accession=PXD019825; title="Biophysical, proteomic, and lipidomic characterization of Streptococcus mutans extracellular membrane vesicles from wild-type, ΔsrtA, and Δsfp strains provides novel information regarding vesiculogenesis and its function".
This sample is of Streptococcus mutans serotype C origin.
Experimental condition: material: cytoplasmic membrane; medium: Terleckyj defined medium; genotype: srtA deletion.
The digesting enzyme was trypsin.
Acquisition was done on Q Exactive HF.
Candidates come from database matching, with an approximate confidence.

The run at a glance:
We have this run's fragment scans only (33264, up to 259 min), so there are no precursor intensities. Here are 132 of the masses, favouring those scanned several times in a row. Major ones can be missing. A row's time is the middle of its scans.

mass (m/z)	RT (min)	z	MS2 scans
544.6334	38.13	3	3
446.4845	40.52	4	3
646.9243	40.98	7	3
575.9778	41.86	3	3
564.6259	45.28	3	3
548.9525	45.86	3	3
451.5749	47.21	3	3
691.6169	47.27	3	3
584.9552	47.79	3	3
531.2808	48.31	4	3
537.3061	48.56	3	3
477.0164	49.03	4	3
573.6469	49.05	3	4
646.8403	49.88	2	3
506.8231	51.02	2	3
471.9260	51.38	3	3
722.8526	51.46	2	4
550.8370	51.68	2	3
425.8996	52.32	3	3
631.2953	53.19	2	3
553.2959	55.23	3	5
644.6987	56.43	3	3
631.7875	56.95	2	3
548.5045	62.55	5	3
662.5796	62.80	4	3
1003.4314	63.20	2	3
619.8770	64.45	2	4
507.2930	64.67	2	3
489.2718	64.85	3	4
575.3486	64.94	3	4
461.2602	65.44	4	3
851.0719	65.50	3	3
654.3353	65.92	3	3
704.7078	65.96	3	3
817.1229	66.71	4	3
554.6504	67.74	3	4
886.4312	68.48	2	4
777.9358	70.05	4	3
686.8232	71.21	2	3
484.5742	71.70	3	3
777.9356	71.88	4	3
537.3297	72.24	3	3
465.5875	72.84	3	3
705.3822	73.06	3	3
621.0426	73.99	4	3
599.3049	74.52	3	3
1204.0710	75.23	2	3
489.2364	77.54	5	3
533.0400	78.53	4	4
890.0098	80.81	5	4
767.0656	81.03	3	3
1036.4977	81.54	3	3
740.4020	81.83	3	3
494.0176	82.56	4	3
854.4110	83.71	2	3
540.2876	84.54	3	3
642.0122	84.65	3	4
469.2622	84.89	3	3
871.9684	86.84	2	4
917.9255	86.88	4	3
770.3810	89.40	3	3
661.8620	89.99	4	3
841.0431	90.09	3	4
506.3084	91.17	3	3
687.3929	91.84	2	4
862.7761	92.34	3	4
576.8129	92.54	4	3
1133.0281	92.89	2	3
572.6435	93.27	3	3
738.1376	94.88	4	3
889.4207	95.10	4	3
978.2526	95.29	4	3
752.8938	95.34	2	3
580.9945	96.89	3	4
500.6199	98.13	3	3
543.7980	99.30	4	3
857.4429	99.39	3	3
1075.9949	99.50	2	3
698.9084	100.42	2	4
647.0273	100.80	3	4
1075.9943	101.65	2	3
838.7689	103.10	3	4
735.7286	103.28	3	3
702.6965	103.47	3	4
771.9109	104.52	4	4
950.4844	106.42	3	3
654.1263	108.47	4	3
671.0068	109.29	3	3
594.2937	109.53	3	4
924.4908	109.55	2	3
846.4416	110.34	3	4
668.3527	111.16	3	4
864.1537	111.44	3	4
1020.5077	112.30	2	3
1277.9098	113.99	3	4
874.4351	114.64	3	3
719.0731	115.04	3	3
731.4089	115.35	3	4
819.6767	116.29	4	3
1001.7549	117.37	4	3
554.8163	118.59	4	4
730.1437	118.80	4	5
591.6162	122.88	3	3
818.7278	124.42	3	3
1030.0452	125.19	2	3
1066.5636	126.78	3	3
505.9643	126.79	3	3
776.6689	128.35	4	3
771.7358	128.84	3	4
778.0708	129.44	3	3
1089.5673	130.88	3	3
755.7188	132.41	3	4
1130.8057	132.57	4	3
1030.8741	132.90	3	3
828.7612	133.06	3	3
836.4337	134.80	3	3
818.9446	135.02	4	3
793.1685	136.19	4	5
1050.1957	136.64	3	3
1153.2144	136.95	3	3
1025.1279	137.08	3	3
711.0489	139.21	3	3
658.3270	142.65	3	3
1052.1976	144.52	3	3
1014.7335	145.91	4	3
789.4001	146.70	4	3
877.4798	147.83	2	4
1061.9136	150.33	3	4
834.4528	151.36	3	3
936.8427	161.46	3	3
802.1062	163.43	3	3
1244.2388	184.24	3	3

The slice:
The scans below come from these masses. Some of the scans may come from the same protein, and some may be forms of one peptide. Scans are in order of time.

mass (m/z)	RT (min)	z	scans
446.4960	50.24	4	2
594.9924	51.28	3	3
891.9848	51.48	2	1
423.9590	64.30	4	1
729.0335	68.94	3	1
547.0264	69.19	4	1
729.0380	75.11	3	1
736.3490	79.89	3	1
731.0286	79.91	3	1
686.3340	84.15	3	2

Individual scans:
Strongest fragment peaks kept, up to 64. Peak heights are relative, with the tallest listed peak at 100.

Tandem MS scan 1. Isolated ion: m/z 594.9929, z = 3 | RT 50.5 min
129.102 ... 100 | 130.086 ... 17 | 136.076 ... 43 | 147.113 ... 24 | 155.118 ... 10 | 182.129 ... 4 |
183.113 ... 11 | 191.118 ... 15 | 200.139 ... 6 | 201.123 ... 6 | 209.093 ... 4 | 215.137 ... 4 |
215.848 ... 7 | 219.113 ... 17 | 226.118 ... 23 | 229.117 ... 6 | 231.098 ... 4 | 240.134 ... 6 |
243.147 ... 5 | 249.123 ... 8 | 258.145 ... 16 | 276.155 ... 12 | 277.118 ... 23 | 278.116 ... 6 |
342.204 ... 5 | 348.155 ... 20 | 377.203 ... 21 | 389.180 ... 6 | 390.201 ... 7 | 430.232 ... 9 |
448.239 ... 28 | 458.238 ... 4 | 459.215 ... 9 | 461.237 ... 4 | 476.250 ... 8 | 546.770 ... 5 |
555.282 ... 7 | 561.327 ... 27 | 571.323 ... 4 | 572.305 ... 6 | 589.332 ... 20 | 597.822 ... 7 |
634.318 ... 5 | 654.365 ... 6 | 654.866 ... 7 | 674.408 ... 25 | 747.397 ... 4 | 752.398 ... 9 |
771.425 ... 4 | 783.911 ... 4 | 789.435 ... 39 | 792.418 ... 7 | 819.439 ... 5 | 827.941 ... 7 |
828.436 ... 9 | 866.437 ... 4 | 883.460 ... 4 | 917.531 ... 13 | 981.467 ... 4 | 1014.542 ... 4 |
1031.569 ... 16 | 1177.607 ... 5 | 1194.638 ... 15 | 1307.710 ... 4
Fragment matches: 129.102 = y1-18 | 130.086 = y1-17 | 136.076 = imm. Y | 147.113 = y1 | 182.129 = b2-18 | 183.113 = b2-17 | 191.118 = internal-AF-28 | 200.139 = b2 | 201.123 = internal-DL-28 | 219.113 = internal-AF | 229.117 = internal-DL | 231.098 = internal-TE | 243.147 = internal-NK | 249.123 = internal-FE-28 | 258.145 = y2-18 | 276.155 = y2 | 277.118 = internal-FE | 342.204 = internal-DLL | 348.155 = internal-AFE | 377.203 = y3 | 390.201 = internal-FEI | 430.232 = y4-18 | 448.239 = y4 | 458.238 = b4-18 | 461.237 = internal-AFEI | 476.250 = b4 | 546.770 = b9-17^2 | 555.282 = b9^2 | 561.327 = y5 | 571.323 = b5-18 | 572.305 = b5-17 | 589.332 = b5 | 597.822 = y10^2 | 654.365 = y11^2 | 654.866 = y11^2+i | 674.408 = y6 | 752.398 = b6 | 771.425 = y7-18 | 783.911 = y13-17^2 | 789.435 = y7 | 792.418 = y13^2 | 827.941 = y14^2 | 828.436 = y14^2+i | 866.437 = b7 | 917.531 = y8 | 1014.542 = y9-17 | 1031.569 = y9 | 1177.607 = y10-17 | 1194.638 = y10 | 1307.710 = y11
Top candidate: KAFEIYNKDLLATEK
Confidence: 0.99
Could also be: none found

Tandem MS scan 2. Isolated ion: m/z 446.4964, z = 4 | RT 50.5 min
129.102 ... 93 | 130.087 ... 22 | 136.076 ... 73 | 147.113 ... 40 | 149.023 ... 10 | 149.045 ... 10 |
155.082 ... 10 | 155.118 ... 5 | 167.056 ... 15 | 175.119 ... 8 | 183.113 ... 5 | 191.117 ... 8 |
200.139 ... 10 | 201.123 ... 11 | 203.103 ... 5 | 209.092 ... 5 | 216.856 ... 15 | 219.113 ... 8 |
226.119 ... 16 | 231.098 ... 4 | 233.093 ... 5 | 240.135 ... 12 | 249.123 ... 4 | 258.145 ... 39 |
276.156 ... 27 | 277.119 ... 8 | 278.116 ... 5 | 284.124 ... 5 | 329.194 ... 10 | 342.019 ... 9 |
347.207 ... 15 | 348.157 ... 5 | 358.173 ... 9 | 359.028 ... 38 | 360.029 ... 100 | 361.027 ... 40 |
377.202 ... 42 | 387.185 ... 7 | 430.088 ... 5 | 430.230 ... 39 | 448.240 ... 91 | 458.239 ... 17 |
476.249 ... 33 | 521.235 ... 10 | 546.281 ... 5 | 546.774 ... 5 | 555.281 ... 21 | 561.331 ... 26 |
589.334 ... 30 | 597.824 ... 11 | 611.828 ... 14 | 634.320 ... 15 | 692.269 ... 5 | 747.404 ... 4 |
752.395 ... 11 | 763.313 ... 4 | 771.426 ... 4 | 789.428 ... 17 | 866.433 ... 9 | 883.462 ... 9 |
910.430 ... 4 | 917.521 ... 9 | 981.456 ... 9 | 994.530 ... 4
Same neutral mass as scan 1, at another charge and at about the same time. The peaks in common include that scan's y1, y2, y3, y4, y5, y7, y8 and y10^2.
Fragment matches: 129.102 = y1-18 | 130.087 = y1-17 | 136.076 = imm. Y | 147.113 = y1 | 183.113 = b2-17 | 191.117 = internal-AF-28 | 200.139 = b2 | 203.103 = internal-TE-28 | 219.113 = internal-AF | 231.098 = internal-TE | 249.123 = internal-FE-28 | 258.145 = y2-18 | 276.156 = y2 | 277.119 = internal-FE | 329.194 = b3-18 | 347.207 = b3 | 348.157 = internal-AFE | 358.173 = internal-NKD | 377.202 = y3 | 430.230 = y4-18 | 448.240 = y4 | 458.239 = b4-18 | 476.249 = b4 | 521.235 = internal-YNKD | 546.281 = b14^3 | 546.774 = b9-17^2 | 555.281 = b9^2 | 561.331 = y5 | 589.334 = b5 | 597.824 = y10^2 | 611.828 = b10^2 | 752.395 = b6 | 771.426 = y7-18 | 789.428 = y7 | 866.433 = b7 | 917.521 = y8 | 994.530 = b8
Top candidate: KAFEIYNKDLLATEK
Confidence: 0.99
Could also be: none found

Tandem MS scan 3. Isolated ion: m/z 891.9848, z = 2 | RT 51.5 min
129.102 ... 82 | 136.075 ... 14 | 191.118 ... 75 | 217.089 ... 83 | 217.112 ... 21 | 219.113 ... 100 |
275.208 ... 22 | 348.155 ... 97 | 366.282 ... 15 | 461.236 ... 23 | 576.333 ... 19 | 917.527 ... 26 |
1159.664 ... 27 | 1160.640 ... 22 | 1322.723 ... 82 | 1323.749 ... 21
Fragment matches: 129.102 = y1-18 | 136.075 = imm. Y | 191.118 = a2 | 219.113 = b2 | 275.208 = y2 | 348.155 = b3 | 461.236 = b4 | 576.333 = y5 | 917.527 = y8 | 1159.664 = y10 | 1322.723 = y11
Top candidate: AFEIYNKDLLATEKK
Confidence: 0.99
Could also be: none found

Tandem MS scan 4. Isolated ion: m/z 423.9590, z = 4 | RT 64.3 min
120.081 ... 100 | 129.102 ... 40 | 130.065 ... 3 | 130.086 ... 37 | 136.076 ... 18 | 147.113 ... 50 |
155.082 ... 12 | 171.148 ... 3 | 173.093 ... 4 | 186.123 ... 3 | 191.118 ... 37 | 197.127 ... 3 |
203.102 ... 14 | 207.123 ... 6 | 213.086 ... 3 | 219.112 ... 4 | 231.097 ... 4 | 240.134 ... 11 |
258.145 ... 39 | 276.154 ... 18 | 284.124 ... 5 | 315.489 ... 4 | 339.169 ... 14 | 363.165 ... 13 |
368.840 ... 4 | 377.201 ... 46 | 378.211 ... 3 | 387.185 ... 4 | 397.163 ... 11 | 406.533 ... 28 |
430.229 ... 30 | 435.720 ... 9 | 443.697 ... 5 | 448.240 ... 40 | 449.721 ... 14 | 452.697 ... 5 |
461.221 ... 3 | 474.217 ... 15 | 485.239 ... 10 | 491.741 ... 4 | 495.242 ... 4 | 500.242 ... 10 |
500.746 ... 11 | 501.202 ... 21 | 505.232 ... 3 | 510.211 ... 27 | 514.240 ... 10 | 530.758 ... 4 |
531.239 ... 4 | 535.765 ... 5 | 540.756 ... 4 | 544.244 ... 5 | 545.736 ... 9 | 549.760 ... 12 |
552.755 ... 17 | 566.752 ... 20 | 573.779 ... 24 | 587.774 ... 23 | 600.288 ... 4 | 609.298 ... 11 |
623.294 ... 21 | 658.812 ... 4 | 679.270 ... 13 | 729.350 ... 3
Compared with scan 2, the neutral mass is about 90.15 Da lighter. The peaks in common include scan 2's y1, y2, y3 and y4. Shifted by that mass, divided by the ion's charge: that scan's b9^2 to 510.211 (b8^2 here), b10^2 to 566.752 (b9^2 here).
Fragment matches: 120.081 = imm. F | 129.102 = y1-18 | 130.086 = y1-17 | 136.076 = imm. Y | 147.113 = y1 | 155.082 = internal-AT-18 | 173.093 = internal-AT | 191.118 = a2 | 203.102 = internal-TE-28 | 213.086 = internal-TE-18 | 219.112 = b2 | 231.097 = internal-TE | 258.145 = y2-18 | 276.154 = y2 | 377.201 = y3 | 430.229 = y4-18 | 443.697 = b7-18^2 | 448.240 = y4 | 452.697 = b7^2 | 501.202 = b8-18^2 | 510.211 = b8^2 | 566.752 = b9^2 | 623.294 = b10^2 | 658.812 = b11^2 | 729.350 = y12-17^2
Top candidate: AFEIYNKDLLATEK with a calcium ion in place of two protons (+37.947 Da) (unlocalised)
Confidence: 0.90
Could also be: none found

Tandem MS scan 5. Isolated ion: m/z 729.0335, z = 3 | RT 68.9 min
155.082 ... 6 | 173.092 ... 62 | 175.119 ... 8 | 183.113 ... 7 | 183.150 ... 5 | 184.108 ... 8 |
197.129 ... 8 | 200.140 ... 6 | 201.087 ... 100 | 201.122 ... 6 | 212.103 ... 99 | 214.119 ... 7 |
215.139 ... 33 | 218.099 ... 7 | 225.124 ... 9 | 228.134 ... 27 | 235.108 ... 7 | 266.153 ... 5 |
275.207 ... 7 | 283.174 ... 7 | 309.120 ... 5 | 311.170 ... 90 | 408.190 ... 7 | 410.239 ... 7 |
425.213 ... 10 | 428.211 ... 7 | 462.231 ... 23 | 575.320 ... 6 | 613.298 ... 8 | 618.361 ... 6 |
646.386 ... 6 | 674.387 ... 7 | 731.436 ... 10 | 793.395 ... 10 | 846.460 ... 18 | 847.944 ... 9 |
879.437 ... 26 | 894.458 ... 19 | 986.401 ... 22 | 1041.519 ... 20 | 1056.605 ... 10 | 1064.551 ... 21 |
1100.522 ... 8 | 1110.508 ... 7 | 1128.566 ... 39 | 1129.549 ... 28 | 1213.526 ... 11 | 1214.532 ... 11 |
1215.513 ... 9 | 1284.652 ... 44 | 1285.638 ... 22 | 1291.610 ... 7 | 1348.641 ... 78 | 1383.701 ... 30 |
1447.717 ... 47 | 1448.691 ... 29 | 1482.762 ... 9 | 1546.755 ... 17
Fragment matches: 173.092 = a2 | 201.087 = b2 | 275.207 = y2 | 311.170 = internal-PNV | 410.239 = internal-PNVV | 425.213 = internal-NPNV | 428.211 = b4 | 646.386 = y5 | 879.437 = y15^2 | 894.458 = b9 | 1041.519 = y8 | 1064.551 = y9-64 | 1128.566 = y9 | 1291.610 = b12 | 1348.641 = y11 | 1383.701 = y12-64 | 1447.717 = y12 | 1546.755 = y13
Top candidate: AEINPNVVGYSFTM[Oxidation]EEIKK
Confidence: 0.99
Could also be: none found

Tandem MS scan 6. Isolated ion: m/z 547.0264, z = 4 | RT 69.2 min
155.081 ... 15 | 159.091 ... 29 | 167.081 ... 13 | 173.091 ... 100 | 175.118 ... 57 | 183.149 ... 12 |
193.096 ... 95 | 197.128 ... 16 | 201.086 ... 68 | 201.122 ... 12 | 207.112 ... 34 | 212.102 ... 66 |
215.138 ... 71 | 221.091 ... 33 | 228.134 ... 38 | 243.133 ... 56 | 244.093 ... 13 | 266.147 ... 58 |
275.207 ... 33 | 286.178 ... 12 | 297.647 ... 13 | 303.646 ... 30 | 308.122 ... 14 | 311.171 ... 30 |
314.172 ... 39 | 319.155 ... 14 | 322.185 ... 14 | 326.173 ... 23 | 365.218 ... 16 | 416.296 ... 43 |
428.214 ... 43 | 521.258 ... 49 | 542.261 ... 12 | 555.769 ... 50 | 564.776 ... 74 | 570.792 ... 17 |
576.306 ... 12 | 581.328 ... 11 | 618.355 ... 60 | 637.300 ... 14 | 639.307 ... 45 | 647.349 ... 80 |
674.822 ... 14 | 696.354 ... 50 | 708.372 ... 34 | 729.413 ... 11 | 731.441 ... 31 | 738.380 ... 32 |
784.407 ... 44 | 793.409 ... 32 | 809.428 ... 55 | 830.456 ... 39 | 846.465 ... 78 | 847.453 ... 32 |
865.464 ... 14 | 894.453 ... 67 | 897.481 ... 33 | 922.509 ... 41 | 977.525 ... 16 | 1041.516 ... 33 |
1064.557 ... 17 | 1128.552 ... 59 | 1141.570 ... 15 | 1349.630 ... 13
Same neutral mass as scan 5, at another charge and at about the same time. The peaks in common include that scan's b2, b4, b9, y2, y8 and y9.
Fragment matches: 173.091 = a2 | 201.086 = b2 | 275.207 = y2 | 286.178 = a3 | 308.122 = internal-GYS | 311.171 = internal-PNV | 314.172 = b3 | 428.214 = b4 | 521.258 = y8^2 | 555.769 = y9-18^2 | 564.776 = y9^2 | 637.300 = y10-18^2 | 639.307 = b6 | 674.822 = y11^2 | 729.413 = y6-64 | 738.380 = b7 | 793.409 = y6 | 830.456 = y7-64 | 894.453 = b9 | 977.525 = y8-64 | 1041.516 = y8 | 1064.557 = y9-64 | 1128.552 = y9
Top candidate: AEINPNVVGYSFTM[Oxidation]EEIKK
Confidence: 0.99
Could also be: none found

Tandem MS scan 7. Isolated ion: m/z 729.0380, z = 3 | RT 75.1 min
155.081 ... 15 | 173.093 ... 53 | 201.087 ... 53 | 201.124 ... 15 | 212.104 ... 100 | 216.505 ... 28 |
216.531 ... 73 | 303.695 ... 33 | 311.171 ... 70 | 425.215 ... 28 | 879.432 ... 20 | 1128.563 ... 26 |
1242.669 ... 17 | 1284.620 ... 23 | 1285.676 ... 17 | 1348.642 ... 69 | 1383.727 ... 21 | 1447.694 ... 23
The same precursor as scan 5, but 6 min later. The peaks in common include scan 5's b2, y9, y11, y12 and y15^2.
Fragment matches: 173.093 = a2 | 201.087 = b2 | 311.171 = internal-PNV | 425.215 = internal-NPNV | 879.432 = y15^2 | 1128.563 = y9 | 1348.642 = y11 | 1447.694 = y12
Top candidate: AEINPNVVGYSFTM[Oxidation]EEIKK
Confidence: 0.90
Could also be: none found

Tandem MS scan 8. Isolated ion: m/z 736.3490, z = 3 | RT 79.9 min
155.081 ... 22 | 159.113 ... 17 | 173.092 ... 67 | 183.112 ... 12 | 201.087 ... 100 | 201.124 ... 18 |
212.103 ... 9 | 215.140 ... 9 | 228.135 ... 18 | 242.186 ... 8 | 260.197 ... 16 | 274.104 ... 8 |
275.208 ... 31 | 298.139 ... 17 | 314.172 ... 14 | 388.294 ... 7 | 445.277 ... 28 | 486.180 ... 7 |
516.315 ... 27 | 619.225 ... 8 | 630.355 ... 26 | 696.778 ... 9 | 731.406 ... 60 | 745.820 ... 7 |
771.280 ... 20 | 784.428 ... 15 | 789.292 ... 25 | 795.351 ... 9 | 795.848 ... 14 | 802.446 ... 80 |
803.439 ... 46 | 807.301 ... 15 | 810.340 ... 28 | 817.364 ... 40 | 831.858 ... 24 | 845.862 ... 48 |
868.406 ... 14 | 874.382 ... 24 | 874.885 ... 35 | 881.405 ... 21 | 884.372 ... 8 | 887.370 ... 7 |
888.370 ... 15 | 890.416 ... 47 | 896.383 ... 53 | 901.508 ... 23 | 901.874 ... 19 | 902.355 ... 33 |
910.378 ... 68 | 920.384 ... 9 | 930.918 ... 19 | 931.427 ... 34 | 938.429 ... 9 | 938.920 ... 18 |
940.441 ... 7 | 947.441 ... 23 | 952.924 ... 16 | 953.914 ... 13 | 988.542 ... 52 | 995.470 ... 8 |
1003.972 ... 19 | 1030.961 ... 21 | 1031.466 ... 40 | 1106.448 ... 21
Fragment matches: 173.092 = a2 | 201.087 = b2 | 275.208 = y2 | 314.172 = b3 | 388.294 = y3 | 881.405 = y15-18^2 | 890.416 = y15^2 | 938.429 = y16-18^2 | 938.920 = y16-17^2 | 947.441 = y16^2 | 995.470 = y17-17^2 | 1003.972 = y17^2 | 1030.961 = b18^2 | 1031.466 = b18^2+i
Top candidate: AEINPNVVGYSFTMEEIKK and a calcium ion in place of two protons (+37.947 Da), position not fixed by the fragments
Confidence: 0.40
Could also be: another sequence or form (prob. 0.60)

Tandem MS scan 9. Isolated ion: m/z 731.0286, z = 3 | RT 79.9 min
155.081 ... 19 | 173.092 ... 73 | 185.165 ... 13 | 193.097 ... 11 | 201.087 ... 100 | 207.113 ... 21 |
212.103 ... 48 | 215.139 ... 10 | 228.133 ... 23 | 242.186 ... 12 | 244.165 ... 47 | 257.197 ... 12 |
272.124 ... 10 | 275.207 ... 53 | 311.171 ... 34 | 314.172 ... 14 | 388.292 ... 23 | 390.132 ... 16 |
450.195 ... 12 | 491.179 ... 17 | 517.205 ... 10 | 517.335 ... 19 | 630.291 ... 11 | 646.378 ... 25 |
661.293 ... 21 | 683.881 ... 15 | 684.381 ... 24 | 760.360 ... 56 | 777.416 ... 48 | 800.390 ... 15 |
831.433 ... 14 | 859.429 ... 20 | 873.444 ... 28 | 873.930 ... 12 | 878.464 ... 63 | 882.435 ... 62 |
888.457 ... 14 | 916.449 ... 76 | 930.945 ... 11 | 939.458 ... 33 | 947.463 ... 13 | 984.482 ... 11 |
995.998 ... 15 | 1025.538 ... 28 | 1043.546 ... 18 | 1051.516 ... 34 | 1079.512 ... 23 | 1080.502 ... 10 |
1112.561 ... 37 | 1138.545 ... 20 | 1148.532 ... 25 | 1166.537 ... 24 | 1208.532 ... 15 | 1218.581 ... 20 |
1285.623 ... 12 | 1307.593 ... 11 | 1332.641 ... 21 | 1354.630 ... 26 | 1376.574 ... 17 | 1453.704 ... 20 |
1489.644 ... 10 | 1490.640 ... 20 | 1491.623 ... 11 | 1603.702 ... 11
Fragment matches: no ion series assigned
Top candidate: unidentified

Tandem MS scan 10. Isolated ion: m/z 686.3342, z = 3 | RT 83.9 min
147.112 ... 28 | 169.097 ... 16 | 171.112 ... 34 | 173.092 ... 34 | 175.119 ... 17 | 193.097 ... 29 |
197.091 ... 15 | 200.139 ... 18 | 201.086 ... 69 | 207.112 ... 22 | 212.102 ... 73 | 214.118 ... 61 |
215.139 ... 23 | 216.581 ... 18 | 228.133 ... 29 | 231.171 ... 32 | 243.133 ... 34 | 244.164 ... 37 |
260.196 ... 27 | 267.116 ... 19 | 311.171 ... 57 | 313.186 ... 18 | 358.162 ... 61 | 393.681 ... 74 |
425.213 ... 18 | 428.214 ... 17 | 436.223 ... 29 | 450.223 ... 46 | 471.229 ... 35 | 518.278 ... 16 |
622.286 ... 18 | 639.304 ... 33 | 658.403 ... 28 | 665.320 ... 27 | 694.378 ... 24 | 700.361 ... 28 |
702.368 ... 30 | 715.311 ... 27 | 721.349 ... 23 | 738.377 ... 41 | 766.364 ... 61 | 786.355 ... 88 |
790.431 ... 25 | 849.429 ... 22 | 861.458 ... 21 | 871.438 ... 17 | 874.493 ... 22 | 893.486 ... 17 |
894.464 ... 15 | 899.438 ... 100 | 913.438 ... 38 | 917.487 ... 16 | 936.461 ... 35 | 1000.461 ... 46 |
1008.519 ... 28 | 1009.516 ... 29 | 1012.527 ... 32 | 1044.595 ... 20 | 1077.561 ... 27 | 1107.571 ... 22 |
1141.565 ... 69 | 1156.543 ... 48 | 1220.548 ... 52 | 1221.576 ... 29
Relative to scan 6, the neutral mass is about 128.10 Da lighter. Recurring here: that scan's b2, b4, b6, b7 and b9. Moved by the same mass: scan 6's y2 to 147.112 (y1 here), y6 to 665.320 (y5 here), y8 to 913.438 (y7 here), y9 to 1000.461 (y8 here).
Fragment matches: 147.112 = y1 | 173.092 = a2 | 201.086 = b2 | 260.196 = y2 | 311.171 = internal-PNV | 313.186 = internal-NVV | 425.213 = internal-NPNV | 428.214 = b4 | 518.278 = y4 | 622.286 = b6-17 | 639.304 = b6 | 665.320 = y5 | 702.368 = y6-64 | 721.349 = b7-17 | 738.377 = b7 | 766.364 = y6 | 849.429 = y7-64 | 894.464 = b9 | 913.438 = y7 | 936.461 = y8-64 | 1000.461 = y8 | 1156.543 = y10-64 | 1220.548 = y10
Top candidate: AEINPNVVGYSFTM[Oxidation]EEIK
Confidence: 0.99
Could also be: none found

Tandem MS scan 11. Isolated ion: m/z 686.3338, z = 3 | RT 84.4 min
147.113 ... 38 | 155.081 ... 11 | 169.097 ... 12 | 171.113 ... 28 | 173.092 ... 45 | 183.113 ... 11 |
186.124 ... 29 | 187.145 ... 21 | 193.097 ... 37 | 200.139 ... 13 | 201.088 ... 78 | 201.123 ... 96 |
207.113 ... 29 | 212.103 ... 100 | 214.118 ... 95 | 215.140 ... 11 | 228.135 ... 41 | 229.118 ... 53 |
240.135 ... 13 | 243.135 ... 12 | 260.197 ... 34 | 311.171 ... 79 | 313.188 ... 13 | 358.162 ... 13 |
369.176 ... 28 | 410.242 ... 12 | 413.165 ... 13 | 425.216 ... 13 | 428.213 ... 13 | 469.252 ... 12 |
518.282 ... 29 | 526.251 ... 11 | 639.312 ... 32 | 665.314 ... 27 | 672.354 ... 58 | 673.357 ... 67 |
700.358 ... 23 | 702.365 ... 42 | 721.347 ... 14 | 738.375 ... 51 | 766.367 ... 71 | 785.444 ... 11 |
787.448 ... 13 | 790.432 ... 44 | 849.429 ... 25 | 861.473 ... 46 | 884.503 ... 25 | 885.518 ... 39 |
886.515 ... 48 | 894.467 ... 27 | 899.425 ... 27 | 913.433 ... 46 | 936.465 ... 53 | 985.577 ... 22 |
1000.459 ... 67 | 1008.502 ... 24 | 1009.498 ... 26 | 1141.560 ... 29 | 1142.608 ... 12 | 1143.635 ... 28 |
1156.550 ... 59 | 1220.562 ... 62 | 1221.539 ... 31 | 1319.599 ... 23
The same precursor as scan 10. The peaks in common include scan 10's y1, y2, y4, y5, y6, y7, y8 and y10.
Fragment matches: 147.113 = y1 | 173.092 = a2 | 201.088 = b2 | 260.197 = y2 | 311.171 = internal-PNV | 313.188 = internal-NVV | 410.242 = internal-PNVV | 425.216 = internal-NPNV | 428.213 = b4 | 518.282 = y4 | 639.312 = b6 | 665.314 = y5 | 702.365 = y6-64 | 721.347 = b7-17 | 738.375 = b7 | 766.367 = y6 | 849.429 = y7-64 | 894.467 = b9 | 913.433 = y7 | 936.465 = y8-64 | 1000.459 = y8 | 1156.550 = y10-64 | 1220.562 = y10 | 1319.599 = y11
Top candidate: AEINPNVVGYSFTM[Oxidation]EEIK
Confidence: 0.99
Could also be: none found

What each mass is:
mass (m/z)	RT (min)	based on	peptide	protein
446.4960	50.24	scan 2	KAFEIYNKDLLATEK	gtfB (or a close relative)
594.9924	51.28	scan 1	KAFEIYNKDLLATEK	gtfB (or a close relative)
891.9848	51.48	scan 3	AFEIYNKDLLATEKK	gtfB (or a close relative)
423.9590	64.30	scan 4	AFEIYNKDLLATEK with a calcium ion in place of two protons (+37.947 Da) (unlocalised)	gtfB (or a close relative)
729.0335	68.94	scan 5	AEINPNVVGYSFTM[Oxidation]EEIKK	gtfB (or a close relative)
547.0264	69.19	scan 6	AEINPNVVGYSFTM[Oxidation]EEIKK	gtfB (or a close relative)
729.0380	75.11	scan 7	AEINPNVVGYSFTM[Oxidation]EEIKK	gtfB (or a close relative)
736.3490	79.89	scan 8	AEINPNVVGYSFTMEEIKK and a calcium ion in place of two protons (+37.947 Da), position not fixed by the fragments (only a guess)	gtfB (or a close relative), if the peptide is right
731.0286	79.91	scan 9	unassigned	-
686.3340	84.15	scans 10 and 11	AEINPNVVGYSFTM[Oxidation]EEIK	gtfB (or a close relative)

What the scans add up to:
- Scans 1, 2, 3, 4, 5, 6, 7, 10 and 11: 5 peptides of Glucosyltransferase-I (gtfB, P08987). These scans cover residues 575-608 of its 1476 residues. Each could also come from a close relative. Scan 8 may belong here too.